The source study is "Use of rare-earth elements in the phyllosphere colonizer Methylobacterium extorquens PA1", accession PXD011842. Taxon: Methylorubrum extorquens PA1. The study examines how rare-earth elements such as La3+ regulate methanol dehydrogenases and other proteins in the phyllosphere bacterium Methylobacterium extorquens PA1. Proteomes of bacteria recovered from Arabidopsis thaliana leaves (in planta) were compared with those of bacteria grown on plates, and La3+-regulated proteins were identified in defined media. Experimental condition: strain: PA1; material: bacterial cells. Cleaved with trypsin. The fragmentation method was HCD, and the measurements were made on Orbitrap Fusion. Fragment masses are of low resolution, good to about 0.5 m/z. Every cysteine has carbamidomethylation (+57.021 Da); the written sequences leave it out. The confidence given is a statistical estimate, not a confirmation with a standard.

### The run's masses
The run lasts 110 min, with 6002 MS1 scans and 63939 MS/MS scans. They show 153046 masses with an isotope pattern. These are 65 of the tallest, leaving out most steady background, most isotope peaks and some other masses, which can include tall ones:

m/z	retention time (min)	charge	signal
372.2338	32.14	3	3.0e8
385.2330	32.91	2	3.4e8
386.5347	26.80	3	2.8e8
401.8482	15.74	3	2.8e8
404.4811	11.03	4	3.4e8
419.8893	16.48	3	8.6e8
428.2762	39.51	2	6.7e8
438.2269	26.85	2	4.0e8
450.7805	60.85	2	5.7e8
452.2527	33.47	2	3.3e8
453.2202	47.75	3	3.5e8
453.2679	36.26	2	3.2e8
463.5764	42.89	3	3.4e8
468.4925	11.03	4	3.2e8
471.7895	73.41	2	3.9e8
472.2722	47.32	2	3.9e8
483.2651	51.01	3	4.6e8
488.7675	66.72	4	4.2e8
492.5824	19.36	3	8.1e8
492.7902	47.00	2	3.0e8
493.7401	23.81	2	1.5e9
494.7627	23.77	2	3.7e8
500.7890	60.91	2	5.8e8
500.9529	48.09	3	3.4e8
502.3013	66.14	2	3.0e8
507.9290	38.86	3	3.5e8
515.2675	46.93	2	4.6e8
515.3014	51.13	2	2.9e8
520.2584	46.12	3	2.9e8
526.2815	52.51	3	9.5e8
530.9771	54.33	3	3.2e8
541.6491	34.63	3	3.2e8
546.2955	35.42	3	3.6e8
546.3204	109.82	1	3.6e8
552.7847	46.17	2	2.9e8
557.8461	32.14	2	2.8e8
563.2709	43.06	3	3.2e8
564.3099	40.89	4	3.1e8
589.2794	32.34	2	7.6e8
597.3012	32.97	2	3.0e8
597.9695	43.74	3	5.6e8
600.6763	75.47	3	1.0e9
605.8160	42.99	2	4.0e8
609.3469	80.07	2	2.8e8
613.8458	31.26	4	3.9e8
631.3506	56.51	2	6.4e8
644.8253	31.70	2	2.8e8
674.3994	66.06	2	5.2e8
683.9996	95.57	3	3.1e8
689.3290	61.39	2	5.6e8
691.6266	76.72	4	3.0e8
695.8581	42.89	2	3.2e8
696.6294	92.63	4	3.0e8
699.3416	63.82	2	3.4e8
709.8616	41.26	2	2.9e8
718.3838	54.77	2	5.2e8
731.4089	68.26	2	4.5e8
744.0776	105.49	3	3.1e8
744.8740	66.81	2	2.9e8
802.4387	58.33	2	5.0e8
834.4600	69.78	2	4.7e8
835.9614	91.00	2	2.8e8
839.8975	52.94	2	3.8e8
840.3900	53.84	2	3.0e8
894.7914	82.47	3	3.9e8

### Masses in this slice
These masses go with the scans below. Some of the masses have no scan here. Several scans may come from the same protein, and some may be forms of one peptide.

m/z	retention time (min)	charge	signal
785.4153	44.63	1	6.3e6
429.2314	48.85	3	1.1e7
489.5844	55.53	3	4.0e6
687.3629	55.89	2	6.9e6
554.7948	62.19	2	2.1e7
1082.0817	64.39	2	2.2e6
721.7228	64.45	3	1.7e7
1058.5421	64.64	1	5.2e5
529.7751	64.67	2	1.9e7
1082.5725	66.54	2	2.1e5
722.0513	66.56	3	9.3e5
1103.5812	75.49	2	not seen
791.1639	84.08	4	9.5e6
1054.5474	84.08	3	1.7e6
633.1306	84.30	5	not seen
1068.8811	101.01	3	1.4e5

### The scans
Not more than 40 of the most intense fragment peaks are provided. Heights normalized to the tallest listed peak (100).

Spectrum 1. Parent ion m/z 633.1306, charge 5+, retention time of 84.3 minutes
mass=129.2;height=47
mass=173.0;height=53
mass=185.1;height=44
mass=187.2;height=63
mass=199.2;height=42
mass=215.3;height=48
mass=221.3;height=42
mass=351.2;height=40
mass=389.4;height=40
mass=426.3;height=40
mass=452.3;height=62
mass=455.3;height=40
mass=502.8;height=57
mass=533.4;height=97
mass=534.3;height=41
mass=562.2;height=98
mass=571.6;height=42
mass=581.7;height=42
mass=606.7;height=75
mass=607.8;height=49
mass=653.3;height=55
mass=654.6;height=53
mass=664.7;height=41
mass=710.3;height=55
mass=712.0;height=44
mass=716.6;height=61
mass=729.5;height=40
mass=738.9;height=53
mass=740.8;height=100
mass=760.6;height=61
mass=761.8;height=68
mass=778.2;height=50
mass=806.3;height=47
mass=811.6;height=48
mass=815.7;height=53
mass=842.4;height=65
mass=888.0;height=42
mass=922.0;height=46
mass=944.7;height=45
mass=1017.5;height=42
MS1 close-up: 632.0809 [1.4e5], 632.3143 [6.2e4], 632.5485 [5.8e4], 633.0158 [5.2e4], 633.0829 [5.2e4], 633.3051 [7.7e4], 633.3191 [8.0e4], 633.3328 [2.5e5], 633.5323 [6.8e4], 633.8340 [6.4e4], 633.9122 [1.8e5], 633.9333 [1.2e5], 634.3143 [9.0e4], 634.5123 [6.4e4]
Best match: AAEAVEIVSIGDAAEIRDSVPGAEFAPHLAR
Est. probability: 60%
Not ruled out: something unlisted - 40%
Fragment annotation:
mass=129.2;height=47 ?
mass=173.0;height=53 ?
mass=185.1;height=44 ?
mass=187.2;height=63 ?
mass=199.2;height=42 ?
mass=215.3;height=48 ?
mass=221.3;height=42 ?
mass=351.2;height=40 ?
mass=389.4;height=40 ?
mass=426.3;height=40 ?
mass=452.3;height=62 ?
mass=455.3;height=40 ?
mass=502.8;height=57 ?
mass=533.4;height=97 ?
mass=534.3;height=41 ?
mass=562.2;height=98 ?
mass=571.6;height=42 ?
mass=581.7;height=42 ?
mass=606.7;height=75 ?
mass=607.8;height=49 ?
mass=653.3;height=55 ?
mass=654.6;height=53 ?
mass=664.7;height=41 ?
mass=710.3;height=55 ?
mass=712.0;height=44 ?
mass=716.6;height=61 ?
mass=729.5;height=40 ?
mass=738.9;height=53 ?
mass=740.8;height=100 ?
mass=760.6;height=61 ?
mass=761.8;height=68 ?
mass=778.2;height=50 ?
mass=806.3;height=47 ?
mass=811.6;height=48 y7
mass=815.7;height=53 ?
mass=842.4;height=65 ?
mass=888.0;height=42 ?
mass=922.0;height=46 ?
mass=944.7;height=45 ?
mass=1017.5;height=42 ?

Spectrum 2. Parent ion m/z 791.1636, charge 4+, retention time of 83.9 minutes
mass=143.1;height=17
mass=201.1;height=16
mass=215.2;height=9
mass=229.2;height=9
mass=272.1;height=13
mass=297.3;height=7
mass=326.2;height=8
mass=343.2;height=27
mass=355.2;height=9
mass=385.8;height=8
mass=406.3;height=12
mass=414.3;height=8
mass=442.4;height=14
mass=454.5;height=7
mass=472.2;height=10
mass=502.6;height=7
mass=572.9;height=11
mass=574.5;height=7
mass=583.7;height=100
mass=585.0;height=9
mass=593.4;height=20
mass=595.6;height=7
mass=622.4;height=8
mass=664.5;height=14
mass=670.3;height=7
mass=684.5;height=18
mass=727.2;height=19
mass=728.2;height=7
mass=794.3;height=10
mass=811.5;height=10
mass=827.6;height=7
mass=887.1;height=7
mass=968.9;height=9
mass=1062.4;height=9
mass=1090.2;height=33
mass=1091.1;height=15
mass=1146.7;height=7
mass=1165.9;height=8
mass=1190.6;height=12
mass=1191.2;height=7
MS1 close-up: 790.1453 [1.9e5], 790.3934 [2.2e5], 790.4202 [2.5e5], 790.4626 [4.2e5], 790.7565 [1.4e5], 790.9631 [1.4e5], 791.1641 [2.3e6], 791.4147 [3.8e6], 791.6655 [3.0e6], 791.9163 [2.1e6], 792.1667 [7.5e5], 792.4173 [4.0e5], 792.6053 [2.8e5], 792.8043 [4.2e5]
Best match: AAEAVEIVSIGDAAEIRDSVPGAEFAPHLAR
Est. probability: 90%
Fragment annotation:
mass=143.1;height=17 b2
mass=201.1;height=16 ?
mass=215.2;height=9 ?
mass=229.2;height=9 y2-NH3
mass=272.1;height=13 b3
mass=297.3;height=7 y5^2
mass=326.2;height=8 ?
mass=343.2;height=27 b4
mass=355.2;height=9 ?
mass=385.8;height=8 ?
mass=406.3;height=12 y7^2
mass=414.3;height=8 a5
mass=442.4;height=14 b5
mass=454.5;height=7 ?
mass=472.2;height=10 ?
mass=502.6;height=7 ?
mass=572.9;height=11 ?
mass=574.5;height=7 ?
mass=583.7;height=100 y11^2
mass=585.0;height=9 ?
mass=593.4;height=20 y5
mass=595.6;height=7 ?
mass=622.4;height=8 y17^3
mass=664.5;height=14 y6
mass=670.3;height=7 ?
mass=684.5;height=18 b7
mass=727.2;height=19 y21^3
mass=728.2;height=7 ?
mass=794.3;height=10 ?
mass=811.5;height=10 y7
mass=827.6;height=7 ?
mass=887.1;height=7 ?
mass=968.9;height=9 y18^2
mass=1062.4;height=9 ?
mass=1090.2;height=33 y21^2
mass=1091.1;height=15 ?
mass=1146.7;height=7 y22^2
mass=1165.9;height=8 ?
mass=1190.6;height=12 y23^2
mass=1191.2;height=7 ?

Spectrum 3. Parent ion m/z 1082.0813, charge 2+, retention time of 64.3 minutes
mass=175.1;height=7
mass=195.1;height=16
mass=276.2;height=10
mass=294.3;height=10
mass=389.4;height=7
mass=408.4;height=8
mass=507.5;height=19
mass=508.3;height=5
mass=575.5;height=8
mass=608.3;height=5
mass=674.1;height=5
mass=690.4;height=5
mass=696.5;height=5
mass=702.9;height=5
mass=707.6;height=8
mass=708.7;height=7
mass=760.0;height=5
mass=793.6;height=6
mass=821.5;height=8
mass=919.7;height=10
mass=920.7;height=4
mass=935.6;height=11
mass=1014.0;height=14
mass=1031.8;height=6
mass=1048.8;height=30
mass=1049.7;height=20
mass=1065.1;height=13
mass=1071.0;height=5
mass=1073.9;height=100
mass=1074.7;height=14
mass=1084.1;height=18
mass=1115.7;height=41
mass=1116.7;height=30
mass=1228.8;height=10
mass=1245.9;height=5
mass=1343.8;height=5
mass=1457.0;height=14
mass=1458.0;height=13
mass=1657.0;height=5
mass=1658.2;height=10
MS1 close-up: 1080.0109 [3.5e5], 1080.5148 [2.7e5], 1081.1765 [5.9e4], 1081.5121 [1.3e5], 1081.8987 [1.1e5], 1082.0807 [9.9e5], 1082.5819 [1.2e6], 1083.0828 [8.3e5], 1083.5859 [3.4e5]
Best match: HGVNVTVNNLPVSGSIGETLR
Est. probability: 99%
Fragment annotation:
mass=175.1;height=7 y1
mass=195.1;height=16 b2
mass=276.2;height=10 b3-H2O
mass=294.3;height=10 b3
mass=389.4;height=7 y3
mass=408.4;height=8 b4
mass=507.5;height=19 b5
mass=508.3;height=5 b5+i
mass=575.5;height=8 y5
mass=608.3;height=5 b6
mass=674.1;height=5 ?
mass=690.4;height=5 b7-NH3
mass=696.5;height=5 ?
mass=702.9;height=5 ?
mass=707.6;height=8 b7
mass=708.7;height=7 ?
mass=760.0;height=5 ?
mass=793.6;height=6 a8
mass=821.5;height=8 b8
mass=919.7;height=10 y9
mass=920.7;height=4 y9+i
mass=935.6;height=11 b9
mass=1014.0;height=14 y20^2
mass=1031.8;height=6 b10-NH3
mass=1048.8;height=30 b10
mass=1049.7;height=20 b10+i
mass=1065.1;height=13 ?
mass=1071.0;height=5 ?
mass=1073.9;height=100 ?
mass=1074.7;height=14 ?
mass=1084.1;height=18 ?
mass=1115.7;height=41 y11
mass=1116.7;height=30 y11+i
mass=1228.8;height=10 y12
mass=1245.9;height=5 ?
mass=1343.8;height=5 ?
mass=1457.0;height=14 y14
mass=1458.0;height=13 ?
mass=1657.0;height=5 y16
mass=1658.2;height=10 ?

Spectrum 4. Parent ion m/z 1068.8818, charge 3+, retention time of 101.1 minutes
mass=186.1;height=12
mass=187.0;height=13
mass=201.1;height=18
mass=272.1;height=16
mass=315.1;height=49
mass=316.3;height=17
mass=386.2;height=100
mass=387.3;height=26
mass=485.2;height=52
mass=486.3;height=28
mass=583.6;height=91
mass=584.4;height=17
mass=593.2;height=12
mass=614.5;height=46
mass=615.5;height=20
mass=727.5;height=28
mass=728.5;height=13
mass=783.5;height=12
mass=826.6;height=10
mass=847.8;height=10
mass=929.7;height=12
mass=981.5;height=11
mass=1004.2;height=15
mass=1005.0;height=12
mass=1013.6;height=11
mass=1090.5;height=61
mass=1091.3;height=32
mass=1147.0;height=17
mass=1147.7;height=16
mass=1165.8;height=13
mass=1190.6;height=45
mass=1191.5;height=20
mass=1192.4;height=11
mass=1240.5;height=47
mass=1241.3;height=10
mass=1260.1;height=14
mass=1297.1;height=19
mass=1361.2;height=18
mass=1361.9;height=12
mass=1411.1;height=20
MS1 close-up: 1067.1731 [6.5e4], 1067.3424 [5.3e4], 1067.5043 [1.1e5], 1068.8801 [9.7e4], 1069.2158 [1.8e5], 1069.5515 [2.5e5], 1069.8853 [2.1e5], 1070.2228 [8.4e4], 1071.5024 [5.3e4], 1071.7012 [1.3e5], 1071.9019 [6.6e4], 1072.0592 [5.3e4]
Best match: [Carbamyl]-AAEAVEIVSIGDAAEIRDSVPGAEFAPHLAR
Est. probability: 40%
Not ruled out: something unlisted - 60%
Fragment annotation:
mass=186.1;height=12 b2
mass=187.0;height=13 ?
mass=201.1;height=18 ?
mass=272.1;height=16 ?
mass=315.1;height=49 b3
mass=316.3;height=17 ?
mass=386.2;height=100 b4
mass=387.3;height=26 b4+i
mass=485.2;height=52 b5
mass=486.3;height=28 ?
mass=583.6;height=91 y11^2
mass=584.4;height=17 ?
mass=593.2;height=12 y5
mass=614.5;height=46 b6
mass=615.5;height=20 b6+i
mass=727.5;height=28 b7
mass=728.5;height=13 b7+i
mass=783.5;height=12 ?
mass=826.6;height=10 b8
mass=847.8;height=10 ?
mass=929.7;height=12 ?
mass=981.5;height=11 ?
mass=1004.2;height=15 y19^2
mass=1005.0;height=12 ?
mass=1013.6;height=11 ?
mass=1090.5;height=61 y21^2
mass=1091.3;height=32 ?
mass=1147.0;height=17 y22^2
mass=1147.7;height=16 y11-H2O
mass=1165.8;height=13 y11
mass=1190.6;height=45 ?
mass=1191.5;height=20 ?
mass=1192.4;height=11 ?
mass=1240.5;height=47 ?
mass=1241.3;height=10 ?
mass=1260.1;height=14 ?
mass=1297.1;height=19 ?
mass=1361.2;height=18 y26^2
mass=1361.9;height=12 ?
mass=1411.1;height=20 ?

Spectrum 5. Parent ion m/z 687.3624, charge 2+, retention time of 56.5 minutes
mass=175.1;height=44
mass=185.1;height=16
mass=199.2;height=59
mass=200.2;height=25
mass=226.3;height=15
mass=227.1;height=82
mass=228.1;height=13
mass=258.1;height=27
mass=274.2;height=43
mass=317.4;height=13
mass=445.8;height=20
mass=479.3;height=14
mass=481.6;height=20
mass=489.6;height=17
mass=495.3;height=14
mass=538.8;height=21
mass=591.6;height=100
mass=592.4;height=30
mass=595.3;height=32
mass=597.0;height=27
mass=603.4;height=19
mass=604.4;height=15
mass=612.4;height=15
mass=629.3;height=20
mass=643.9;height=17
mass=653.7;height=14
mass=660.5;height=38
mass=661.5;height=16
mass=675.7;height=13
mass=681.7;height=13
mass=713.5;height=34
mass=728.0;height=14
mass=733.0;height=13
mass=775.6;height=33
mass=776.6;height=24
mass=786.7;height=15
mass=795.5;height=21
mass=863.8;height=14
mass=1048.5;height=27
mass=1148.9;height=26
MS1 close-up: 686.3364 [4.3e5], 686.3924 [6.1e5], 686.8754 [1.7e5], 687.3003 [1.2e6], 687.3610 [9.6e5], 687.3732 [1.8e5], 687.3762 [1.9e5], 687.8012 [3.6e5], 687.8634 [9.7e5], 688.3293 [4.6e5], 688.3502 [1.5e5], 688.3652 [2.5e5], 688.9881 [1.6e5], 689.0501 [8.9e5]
Best match: IIVSWDGSAQAAR
Est. probability: 99%
Fragment annotation:
mass=175.1;height=44 y1
mass=185.1;height=16 ?
mass=199.2;height=59 a2
mass=200.2;height=25 ?
mass=226.3;height=15 ?
mass=227.1;height=82 b2
mass=228.1;height=13 ?
mass=258.1;height=27 ?
mass=274.2;height=43 ?
mass=317.4;height=13 y3
mass=445.8;height=20 ?
mass=479.3;height=14 ?
mass=481.6;height=20 y9^2
mass=489.6;height=17 ?
mass=495.3;height=14 ?
mass=538.8;height=21 ?
mass=591.6;height=100 ?
mass=592.4;height=30 ?
mass=595.3;height=32 ?
mass=597.0;height=27 ?
mass=603.4;height=19 y6
mass=604.4;height=15 ?
mass=612.4;height=15 ?
mass=629.3;height=20 ?
mass=643.9;height=17 ?
mass=653.7;height=14 ?
mass=660.5;height=38 y7
mass=661.5;height=16 y7+i
mass=675.7;height=13 ?
mass=681.7;height=13 ?
mass=713.5;height=34 ?
mass=728.0;height=14 ?
mass=733.0;height=13 ?
mass=775.6;height=33 y8
mass=776.6;height=24 ?
mass=786.7;height=15 ?
mass=795.5;height=21 ?
mass=863.8;height=14 ?
mass=1048.5;height=27 y10
mass=1148.9;height=26 ?

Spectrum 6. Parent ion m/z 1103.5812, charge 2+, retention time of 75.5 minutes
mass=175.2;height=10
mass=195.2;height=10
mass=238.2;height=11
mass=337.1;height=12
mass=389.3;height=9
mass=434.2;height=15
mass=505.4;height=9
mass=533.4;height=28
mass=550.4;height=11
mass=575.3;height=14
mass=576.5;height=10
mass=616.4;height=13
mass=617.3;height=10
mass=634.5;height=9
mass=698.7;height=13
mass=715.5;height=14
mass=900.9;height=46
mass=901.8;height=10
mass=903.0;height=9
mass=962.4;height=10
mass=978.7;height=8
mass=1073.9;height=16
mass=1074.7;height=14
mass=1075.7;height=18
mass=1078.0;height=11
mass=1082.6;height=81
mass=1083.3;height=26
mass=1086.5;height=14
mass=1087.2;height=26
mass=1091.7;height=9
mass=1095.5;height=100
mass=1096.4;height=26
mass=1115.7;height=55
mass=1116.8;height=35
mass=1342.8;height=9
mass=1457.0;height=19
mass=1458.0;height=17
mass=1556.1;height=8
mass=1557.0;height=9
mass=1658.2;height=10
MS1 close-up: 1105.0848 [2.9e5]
Compared with scan 3, this peptide measures about 43.00 Da heavier. Shared peaks include scan 3's y1, y3, y5, y11 and y14. Moved by the same mass: that scan's b2 to 238.2, b3 to 337.1, b5 to 550.4, b9 to 978.7, b10 to 1091.7.
Best match: [Carbamyl]-HGVNVTVNNLPVSGSIGETLR
Est. probability: 70%
Not ruled out: something unlisted - 30%
Fragment annotation:
mass=175.2;height=10 y1
mass=195.2;height=10 ?
mass=238.2;height=11 b2
mass=337.1;height=12 b3
mass=389.3;height=9 y3
mass=434.2;height=15 b4-NH3
mass=505.4;height=9 ?
mass=533.4;height=28 b5-NH3
mass=550.4;height=11 b5
mass=575.3;height=14 y5
mass=576.5;height=10 ?
mass=616.4;height=13 ?
mass=617.3;height=10 ?
mass=634.5;height=9 b6-NH3
mass=698.7;height=13 ?
mass=715.5;height=14 ?
mass=900.9;height=46 ?
mass=901.8;height=10 ?
mass=903.0;height=9 ?
mass=962.4;height=10 ?
mass=978.7;height=8 b9
mass=1073.9;height=16 ?
mass=1074.7;height=14 ?
mass=1075.7;height=18 ?
mass=1078.0;height=11 ?
mass=1082.6;height=81 ?
mass=1083.3;height=26 ?
mass=1086.5;height=14 ?
mass=1087.2;height=26 ?
mass=1091.7;height=9 b10
mass=1095.5;height=100 precursor-NH3^2
mass=1096.4;height=26 ?
mass=1115.7;height=55 y11
mass=1116.8;height=35 y11+i
mass=1342.8;height=9 y13
mass=1457.0;height=19 y14
mass=1458.0;height=17 y14+i
mass=1556.1;height=8 y15
mass=1557.0;height=9 y15+i
mass=1658.2;height=10 ?

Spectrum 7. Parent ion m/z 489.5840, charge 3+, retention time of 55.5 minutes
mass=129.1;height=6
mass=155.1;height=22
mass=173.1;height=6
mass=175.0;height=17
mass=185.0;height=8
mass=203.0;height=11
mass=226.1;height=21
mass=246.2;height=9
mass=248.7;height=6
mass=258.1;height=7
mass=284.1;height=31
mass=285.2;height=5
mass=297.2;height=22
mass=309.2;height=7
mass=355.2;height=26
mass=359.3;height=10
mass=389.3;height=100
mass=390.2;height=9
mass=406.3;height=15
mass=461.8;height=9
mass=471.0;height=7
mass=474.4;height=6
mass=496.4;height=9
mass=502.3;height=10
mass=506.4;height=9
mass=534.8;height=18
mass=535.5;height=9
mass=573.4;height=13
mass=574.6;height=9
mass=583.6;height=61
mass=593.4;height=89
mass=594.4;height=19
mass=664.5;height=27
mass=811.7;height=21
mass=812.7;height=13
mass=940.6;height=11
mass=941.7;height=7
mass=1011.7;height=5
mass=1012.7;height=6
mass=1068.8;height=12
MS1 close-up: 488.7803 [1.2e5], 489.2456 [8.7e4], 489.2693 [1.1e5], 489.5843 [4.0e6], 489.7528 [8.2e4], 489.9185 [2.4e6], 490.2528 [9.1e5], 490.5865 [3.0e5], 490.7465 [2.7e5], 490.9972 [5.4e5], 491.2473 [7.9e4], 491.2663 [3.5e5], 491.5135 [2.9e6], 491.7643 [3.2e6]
Compared with scan 2, this peptide measures about 1694.90 Da lighter. The peaks in common include scan 2's y5, y5^2, y6, y7^2 and y11^2.
Best match: DSVPGAEFAPHLAR
Est. probability: 99%
Fragment annotation:
mass=129.1;height=6 ?
mass=155.1;height=22 ?
mass=173.1;height=6 ?
mass=175.0;height=17 ?
mass=185.0;height=8 ?
mass=203.0;height=11 b2
mass=226.1;height=21 ?
mass=246.2;height=9 y2
mass=248.7;height=6 y4^2
mass=258.1;height=7 ?
mass=284.1;height=31 ?
mass=285.2;height=5 ?
mass=297.2;height=22 y5^2
mass=309.2;height=7 ?
mass=355.2;height=26 ?
mass=359.3;height=10 y3
mass=389.3;height=100 y11^3
mass=390.2;height=9 ?
mass=406.3;height=15 y7^2
mass=461.8;height=9 y8-H2O^2
mass=471.0;height=7 y8^2
mass=474.4;height=6 ?
mass=496.4;height=9 y4
mass=502.3;height=10 ?
mass=506.4;height=9 y9^2
mass=534.8;height=18 y10^2
mass=535.5;height=9 ?
mass=573.4;height=13 ?
mass=574.6;height=9 ?
mass=583.6;height=61 y11^2
mass=593.4;height=89 y5
mass=594.4;height=19 y5+i
mass=664.5;height=27 y6
mass=811.7;height=21 ?
mass=812.7;height=13 ?
mass=940.6;height=11 y8
mass=941.7;height=7 y8+i
mass=1011.7;height=5 y9
mass=1012.7;height=6 ?
mass=1068.8;height=12 y10

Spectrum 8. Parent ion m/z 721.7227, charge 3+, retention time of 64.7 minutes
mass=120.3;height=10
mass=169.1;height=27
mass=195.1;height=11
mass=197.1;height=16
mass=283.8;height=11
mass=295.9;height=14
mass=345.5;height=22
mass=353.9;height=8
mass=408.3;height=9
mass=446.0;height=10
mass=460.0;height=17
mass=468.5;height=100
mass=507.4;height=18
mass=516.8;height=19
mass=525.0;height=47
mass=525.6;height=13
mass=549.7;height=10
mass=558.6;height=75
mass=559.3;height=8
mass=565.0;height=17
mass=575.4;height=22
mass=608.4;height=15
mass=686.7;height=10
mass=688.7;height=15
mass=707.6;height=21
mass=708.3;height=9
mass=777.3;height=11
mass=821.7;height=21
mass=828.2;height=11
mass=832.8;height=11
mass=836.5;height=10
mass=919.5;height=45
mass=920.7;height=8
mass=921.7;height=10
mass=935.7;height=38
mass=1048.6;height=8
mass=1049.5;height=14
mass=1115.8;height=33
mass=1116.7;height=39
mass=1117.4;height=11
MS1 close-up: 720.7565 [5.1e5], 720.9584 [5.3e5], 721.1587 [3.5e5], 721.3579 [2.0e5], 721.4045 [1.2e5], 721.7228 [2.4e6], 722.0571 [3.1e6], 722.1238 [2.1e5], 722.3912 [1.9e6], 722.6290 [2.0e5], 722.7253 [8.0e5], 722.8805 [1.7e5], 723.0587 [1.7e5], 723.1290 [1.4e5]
Same neutral mass as scan 3, in a different charge state and at about the same time. Shared peaks include scan 3's b5, b6, b7, b8, b10, y5, y9 and y11.
Best match: HGVNVTVNNLPVSGSIGETLR
Est. probability: 99%
Fragment annotation:
mass=120.3;height=10 ?
mass=169.1;height=27 ?
mass=195.1;height=11 b2 or y3^2
mass=197.1;height=16 ?
mass=283.8;height=11 ?
mass=295.9;height=14 ?
mass=345.5;height=22 ?
mass=353.9;height=8 ?
mass=408.3;height=9 b4
mass=446.0;height=10 ?
mass=460.0;height=17 ?
mass=468.5;height=100 b9^2
mass=507.4;height=18 b5
mass=516.8;height=19 ?
mass=525.0;height=47 b10^2
mass=525.6;height=13 ?
mass=549.7;height=10 ?
mass=558.6;height=75 y11^2
mass=559.3;height=8 ?
mass=565.0;height=17 ?
mass=575.4;height=22 y5
mass=608.4;height=15 b6
mass=686.7;height=10 ?
mass=688.7;height=15 y6
mass=707.6;height=21 b7
mass=708.3;height=9 ?
mass=777.3;height=11 ?
mass=821.7;height=21 b8
mass=828.2;height=11 ?
mass=832.8;height=11 y8
mass=836.5;height=10 ?
mass=919.5;height=45 y9
mass=920.7;height=8 y9+i
mass=921.7;height=10 ?
mass=935.7;height=38 b9 or y18^2
mass=1048.6;height=8 b10
mass=1049.5;height=14 ?
mass=1115.8;height=33 y11
mass=1116.7;height=39 ?
mass=1117.4;height=11 ?

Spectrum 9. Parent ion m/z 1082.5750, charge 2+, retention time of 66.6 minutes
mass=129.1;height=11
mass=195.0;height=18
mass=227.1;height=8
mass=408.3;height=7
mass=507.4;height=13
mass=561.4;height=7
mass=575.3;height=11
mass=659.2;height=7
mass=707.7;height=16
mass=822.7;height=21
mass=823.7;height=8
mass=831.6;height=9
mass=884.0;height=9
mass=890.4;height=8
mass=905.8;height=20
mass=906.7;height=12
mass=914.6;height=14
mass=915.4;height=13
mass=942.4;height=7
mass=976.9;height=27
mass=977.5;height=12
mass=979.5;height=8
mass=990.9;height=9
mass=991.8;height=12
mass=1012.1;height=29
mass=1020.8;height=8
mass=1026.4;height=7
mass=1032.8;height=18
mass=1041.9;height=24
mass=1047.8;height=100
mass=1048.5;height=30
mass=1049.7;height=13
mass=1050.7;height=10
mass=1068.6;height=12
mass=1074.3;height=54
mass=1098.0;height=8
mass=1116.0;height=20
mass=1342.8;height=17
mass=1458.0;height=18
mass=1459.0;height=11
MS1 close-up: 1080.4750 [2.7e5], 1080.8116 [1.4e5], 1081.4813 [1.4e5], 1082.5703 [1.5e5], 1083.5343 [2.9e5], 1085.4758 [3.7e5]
Against scan 3, the neutral mass is about 0.99 Da heavier. Recurring here: that scan's b2, b4, b5, b7, y5 and y11.
Best match: HGVNVTVN[Deamidated]NLPVSGSIGETLR
Est. probability: 90%
Fragment annotation:
mass=129.1;height=11 ?
mass=195.0;height=18 b2
mass=227.1;height=8 ?
mass=408.3;height=7 b4
mass=507.4;height=13 b5
mass=561.4;height=7 ?
mass=575.3;height=11 y5
mass=659.2;height=7 ?
mass=707.7;height=16 b7
mass=822.7;height=21 b8
mass=823.7;height=8 b8+i
mass=831.6;height=9 ?
mass=884.0;height=9 ?
mass=890.4;height=8 ?
mass=905.8;height=20 ?
mass=906.7;height=12 ?
mass=914.6;height=14 ?
mass=915.4;height=13 ?
mass=942.4;height=7 ?
mass=976.9;height=27 y19-H2O^2
mass=977.5;height=12 ?
mass=979.5;height=8 ?
mass=990.9;height=9 ?
mass=991.8;height=12 ?
mass=1012.1;height=29 ?
mass=1020.8;height=8 ?
mass=1026.4;height=7 ?
mass=1032.8;height=18 b10-NH3
mass=1041.9;height=24 ?
mass=1047.8;height=100 ?
mass=1048.5;height=30 ?
mass=1049.7;height=13 ?
mass=1050.7;height=10 ?
mass=1068.6;height=12 ?
mass=1074.3;height=54 ?
mass=1098.0;height=8 ?
mass=1116.0;height=20 y11
mass=1342.8;height=17 y13
mass=1458.0;height=18 y14
mass=1459.0;height=11 y14+i

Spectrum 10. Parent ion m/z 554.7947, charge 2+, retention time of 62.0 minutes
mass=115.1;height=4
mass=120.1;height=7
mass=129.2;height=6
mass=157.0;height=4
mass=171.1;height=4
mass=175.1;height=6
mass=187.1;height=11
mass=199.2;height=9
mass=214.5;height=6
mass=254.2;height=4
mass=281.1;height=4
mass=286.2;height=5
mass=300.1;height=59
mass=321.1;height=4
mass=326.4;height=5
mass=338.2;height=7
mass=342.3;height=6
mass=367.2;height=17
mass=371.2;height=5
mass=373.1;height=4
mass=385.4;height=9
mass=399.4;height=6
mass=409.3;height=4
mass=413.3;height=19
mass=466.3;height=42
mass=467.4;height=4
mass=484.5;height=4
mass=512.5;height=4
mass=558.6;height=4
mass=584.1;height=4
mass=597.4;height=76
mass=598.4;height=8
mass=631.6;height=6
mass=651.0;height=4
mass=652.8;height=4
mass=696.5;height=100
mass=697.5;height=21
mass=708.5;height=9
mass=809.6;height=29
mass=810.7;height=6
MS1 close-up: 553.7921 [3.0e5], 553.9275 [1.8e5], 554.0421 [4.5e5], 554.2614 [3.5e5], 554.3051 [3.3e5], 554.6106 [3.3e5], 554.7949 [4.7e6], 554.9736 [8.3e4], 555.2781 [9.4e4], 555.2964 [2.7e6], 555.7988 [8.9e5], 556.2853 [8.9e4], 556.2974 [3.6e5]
Best match: ADLIVMGAYR
Est. probability: 80%
Not ruled out: ADLLVMGAYR - 20%
Mass alone cannot separate the I and L versions.
Fragment annotation, assuming the first:
mass=115.1;height=4 ?
mass=120.1;height=7 ?
mass=129.2;height=6 ?
mass=157.0;height=4 ?
mass=171.1;height=4 ?
mass=175.1;height=6 y1
mass=187.1;height=11 b2
mass=199.2;height=9 ?
mass=214.5;height=6 ?
mass=254.2;height=4 ?
mass=281.1;height=4 ?
mass=286.2;height=5 ?
mass=300.1;height=59 b3
mass=321.1;height=4 ?
mass=326.4;height=5 ?
mass=338.2;height=7 y2
mass=342.3;height=6 ?
mass=367.2;height=17 ?
mass=371.2;height=5 ?
mass=373.1;height=4 ?
mass=385.4;height=9 a4
mass=399.4;height=6 ?
mass=409.3;height=4 y3
mass=413.3;height=19 b4
mass=466.3;height=42 y4
mass=467.4;height=4 y4+i
mass=484.5;height=4 ?
mass=512.5;height=4 b5
mass=558.6;height=4 ?
mass=584.1;height=4 ?
mass=597.4;height=76 y5
mass=598.4;height=8 y5+i
mass=631.6;height=6 ?
mass=651.0;height=4 ?
mass=652.8;height=4 ?
mass=696.5;height=100 y6
mass=697.5;height=21 y6+i
mass=708.5;height=9 ?
mass=809.6;height=29 y7
mass=810.7;height=6 y7+i

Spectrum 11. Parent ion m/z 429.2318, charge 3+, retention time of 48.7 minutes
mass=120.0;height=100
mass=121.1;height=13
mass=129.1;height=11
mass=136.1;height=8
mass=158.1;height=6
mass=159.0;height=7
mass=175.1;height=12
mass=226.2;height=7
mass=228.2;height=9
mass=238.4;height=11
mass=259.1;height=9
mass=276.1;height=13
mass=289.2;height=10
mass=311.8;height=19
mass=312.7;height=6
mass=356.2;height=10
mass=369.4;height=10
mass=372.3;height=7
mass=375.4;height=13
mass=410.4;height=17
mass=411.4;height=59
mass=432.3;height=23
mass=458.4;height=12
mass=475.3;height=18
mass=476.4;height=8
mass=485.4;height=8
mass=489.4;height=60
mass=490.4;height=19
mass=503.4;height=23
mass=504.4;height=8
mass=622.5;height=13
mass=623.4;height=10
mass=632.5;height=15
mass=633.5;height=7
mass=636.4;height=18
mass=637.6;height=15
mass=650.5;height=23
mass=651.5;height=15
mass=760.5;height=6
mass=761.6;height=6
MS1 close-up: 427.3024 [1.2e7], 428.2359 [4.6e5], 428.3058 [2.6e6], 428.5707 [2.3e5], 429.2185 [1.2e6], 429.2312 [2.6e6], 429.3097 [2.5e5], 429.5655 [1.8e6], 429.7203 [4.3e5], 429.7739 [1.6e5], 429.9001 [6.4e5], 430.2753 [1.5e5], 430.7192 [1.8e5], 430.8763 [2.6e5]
Best match: ARQFFFGGVTR
Est. probability: 99%
Fragment annotation:
mass=120.0;height=100 imm(F)
mass=121.1;height=13 ?
mass=129.1;height=11 ?
mass=136.1;height=8 ?
mass=158.1;height=6 y1-NH3
mass=159.0;height=7 ?
mass=175.1;height=12 y1
mass=226.2;height=7 ?
mass=228.2;height=9 b2
mass=238.4;height=11 ?
mass=259.1;height=9 ?
mass=276.1;height=13 ?
mass=289.2;height=10 ?
mass=311.8;height=19 ?
mass=312.7;height=6 ?
mass=356.2;height=10 b3
mass=369.4;height=10 ?
mass=372.3;height=7 ?
mass=375.4;height=13 y3
mass=410.4;height=17 ?
mass=411.4;height=59 ?
mass=432.3;height=23 y4
mass=458.4;height=12 ?
mass=475.3;height=18 a4
mass=476.4;height=8 ?
mass=485.4;height=8 b4-H2O
mass=489.4;height=60 y5
mass=490.4;height=19 y5+i
mass=503.4;height=23 b4
mass=504.4;height=8 b4+i
mass=622.5;height=13 ?
mass=623.4;height=10 ?
mass=632.5;height=15 ?
mass=633.5;height=7 ?
mass=636.4;height=18 y6
mass=637.6;height=15 ?
mass=650.5;height=23 b5
mass=651.5;height=15 ?
mass=760.5;height=6 ?
mass=761.6;height=6 ?

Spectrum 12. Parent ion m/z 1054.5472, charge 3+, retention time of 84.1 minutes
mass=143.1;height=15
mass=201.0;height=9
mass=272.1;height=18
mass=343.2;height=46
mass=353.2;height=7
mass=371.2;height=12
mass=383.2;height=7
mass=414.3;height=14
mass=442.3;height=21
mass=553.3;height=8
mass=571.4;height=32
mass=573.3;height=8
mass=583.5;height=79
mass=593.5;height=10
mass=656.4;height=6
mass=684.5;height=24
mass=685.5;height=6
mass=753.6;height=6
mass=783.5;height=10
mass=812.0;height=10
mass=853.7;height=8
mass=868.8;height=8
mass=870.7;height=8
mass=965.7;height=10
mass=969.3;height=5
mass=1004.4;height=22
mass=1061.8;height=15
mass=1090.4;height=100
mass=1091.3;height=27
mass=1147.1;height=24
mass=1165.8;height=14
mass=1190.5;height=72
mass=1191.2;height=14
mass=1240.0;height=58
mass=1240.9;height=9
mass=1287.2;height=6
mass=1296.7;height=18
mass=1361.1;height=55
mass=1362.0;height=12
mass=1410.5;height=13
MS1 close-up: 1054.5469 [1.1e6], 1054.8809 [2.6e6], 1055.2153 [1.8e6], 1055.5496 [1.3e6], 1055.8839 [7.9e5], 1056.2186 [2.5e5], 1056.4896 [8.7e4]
The same neutral mass as scan 2, at another charge and at about the same time. Recurring here: that scan's b3, b4, b5, b7, y5, y11^2, y21^2 and y23^2.
Best match: AAEAVEIVSIGDAAEIRDSVPGAEFAPHLAR
Est. probability: 99%
Fragment annotation:
mass=143.1;height=15 b2
mass=201.0;height=9 ?
mass=272.1;height=18 b3
mass=343.2;height=46 b4
mass=353.2;height=7 ?
mass=371.2;height=12 ?
mass=383.2;height=7 ?
mass=414.3;height=14 a5
mass=442.3;height=21 b5
mass=553.3;height=8 b6-H2O
mass=571.4;height=32 b6
mass=573.3;height=8 ?
mass=583.5;height=79 y11^2
mass=593.5;height=10 y5
mass=656.4;height=6 a7
mass=684.5;height=24 b7
mass=685.5;height=6 b7+i
mass=753.6;height=6 ?
mass=783.5;height=10 b8
mass=812.0;height=10 y15^2
mass=853.7;height=8 ?
mass=868.8;height=8 y16^2
mass=870.7;height=8 b9
mass=965.7;height=10 ?
mass=969.3;height=5 ?
mass=1004.4;height=22 y19^2
mass=1061.8;height=15 y20^2
mass=1090.4;height=100 y21^2
mass=1091.3;height=27 ?
mass=1147.1;height=24 ?
mass=1165.8;height=14 y11
mass=1190.5;height=72 y23^2
mass=1191.2;height=14 ?
mass=1240.0;height=58 y24^2
mass=1240.9;height=9 ?
mass=1287.2;height=6 y25-H2O^2
mass=1296.7;height=18 ?
mass=1361.1;height=55 y26^2
mass=1362.0;height=12 ?
mass=1410.5;height=13 y27^2

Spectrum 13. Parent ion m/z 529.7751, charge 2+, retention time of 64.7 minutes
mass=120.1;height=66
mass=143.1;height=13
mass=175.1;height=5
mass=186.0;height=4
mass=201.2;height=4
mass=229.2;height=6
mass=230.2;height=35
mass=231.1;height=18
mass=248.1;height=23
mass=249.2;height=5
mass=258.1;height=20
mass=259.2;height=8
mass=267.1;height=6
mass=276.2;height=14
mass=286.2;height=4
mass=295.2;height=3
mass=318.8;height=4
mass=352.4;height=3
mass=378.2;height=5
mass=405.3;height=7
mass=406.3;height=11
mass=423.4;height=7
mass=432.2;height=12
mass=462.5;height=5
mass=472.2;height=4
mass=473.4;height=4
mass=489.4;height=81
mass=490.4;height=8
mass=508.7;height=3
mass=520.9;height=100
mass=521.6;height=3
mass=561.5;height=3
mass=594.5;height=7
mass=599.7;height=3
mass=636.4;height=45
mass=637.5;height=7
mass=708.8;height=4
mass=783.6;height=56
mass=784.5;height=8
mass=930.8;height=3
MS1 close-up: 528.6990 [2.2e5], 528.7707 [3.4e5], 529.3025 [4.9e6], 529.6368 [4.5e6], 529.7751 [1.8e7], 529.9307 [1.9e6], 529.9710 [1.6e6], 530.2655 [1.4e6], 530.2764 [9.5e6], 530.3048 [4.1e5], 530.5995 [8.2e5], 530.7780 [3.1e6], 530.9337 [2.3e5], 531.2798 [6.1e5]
Compared with scan 11, this peptide measures about 227.14 Da lighter. Recurring here: scan 11's y1, y4, y5 and y6. Moved by the same mass: scan 11's b5 to 423.4 (b3 here).
Best match: QFFFGGVTR
Est. probability: 99%
Fragment annotation:
mass=120.1;height=66 imm(F)
mass=143.1;height=13 ?
mass=175.1;height=5 y1
mass=186.0;height=4 ?
mass=201.2;height=4 ?
mass=229.2;height=6 ?
mass=230.2;height=35 ?
mass=231.1;height=18 ?
mass=248.1;height=23 a2
mass=249.2;height=5 ?
mass=258.1;height=20 b2-H2O
mass=259.2;height=8 ?
mass=267.1;height=6 ?
mass=276.2;height=14 b2 or y2
mass=286.2;height=4 ?
mass=295.2;height=3 ?
mass=318.8;height=4 y6^2
mass=352.4;height=3 ?
mass=378.2;height=5 ?
mass=405.3;height=7 b3-H2O
mass=406.3;height=11 b3-NH3
mass=423.4;height=7 b3
mass=432.2;height=12 y4
mass=462.5;height=5 ?
mass=472.2;height=4 ?
mass=473.4;height=4 ?
mass=489.4;height=81 y5
mass=490.4;height=8 y5+i
mass=508.7;height=3 ?
mass=520.9;height=100 precursor-H2O^2
mass=521.6;height=3 ?
mass=561.5;height=3 ?
mass=594.5;height=7 ?
mass=599.7;height=3 ?
mass=636.4;height=45 y6
mass=637.5;height=7 y6+i
mass=708.8;height=4 ?
mass=783.6;height=56 y7
mass=784.5;height=8 y7+i
mass=930.8;height=3 ?

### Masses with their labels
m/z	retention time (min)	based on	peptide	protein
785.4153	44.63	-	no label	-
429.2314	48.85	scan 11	ARQFFFGGVTR	Universal stress protein (A0AAX3WAQ6)
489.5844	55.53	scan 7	DSVPGAEFAPHLAR	Universal stress protein (A0AAX3WAQ6)
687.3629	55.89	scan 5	IIVSWDGSAQAAR	Universal stress protein (A0AAX3WAQ6)
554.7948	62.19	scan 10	ADLIVMGAYR (I or L uncertain)	Universal stress protein (A0AAX3WAQ6)
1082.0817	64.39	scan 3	HGVNVTVNNLPVSGSIGETLR	Universal stress protein (A0AAX3WAQ6)
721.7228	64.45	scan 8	HGVNVTVNNLPVSGSIGETLR	Universal stress protein (A0AAX3WAQ6)
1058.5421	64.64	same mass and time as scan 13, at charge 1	QFFFGGVTR	Universal stress protein (A0AAX3WAQ6)
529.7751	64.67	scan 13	QFFFGGVTR	Universal stress protein (A0AAX3WAQ6)
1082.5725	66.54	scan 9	HGVNVTVN[Deamidated]NLPVSGSIGETLR	Universal stress protein (A0AAX3WAQ6)
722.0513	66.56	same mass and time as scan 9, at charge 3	HGVNVTVN[Deamidated]NLPVSGSIGETLR	Universal stress protein (A0AAX3WAQ6)
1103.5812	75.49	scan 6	[Carbamyl]-HGVNVTVNNLPVSGSIGETLR (uncertain)	Universal stress protein (A0AAX3WAQ6), if the peptide is right
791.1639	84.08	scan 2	AAEAVEIVSIGDAAEIRDSVPGAEFAPHLAR	Universal stress protein (A0AAX3WAQ6)
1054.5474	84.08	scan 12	AAEAVEIVSIGDAAEIRDSVPGAEFAPHLAR	Universal stress protein (A0AAX3WAQ6)
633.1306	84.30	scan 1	AAEAVEIVSIGDAAEIRDSVPGAEFAPHLAR (uncertain)	Universal stress protein (A0AAX3WAQ6), if the peptide is right
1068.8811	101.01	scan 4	[Carbamyl]-AAEAVEIVSIGDAAEIRDSVPGAEFAPHLAR (only a guess)	Universal stress protein (A0AAX3WAQ6), if the peptide is right

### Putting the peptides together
- Scans 2, 3, 5, 7, 8, 9, 10, 11, 12 and 13: 7 peptides of Universal stress protein (KEC54_19280, A0AAX3WAQ6, Methylorubrum extorquens). These scans cover residues 167-179, 190-241, 249-258 and 262-272 of its 286 residues. Scans 1, 4 and 6 may belong here too.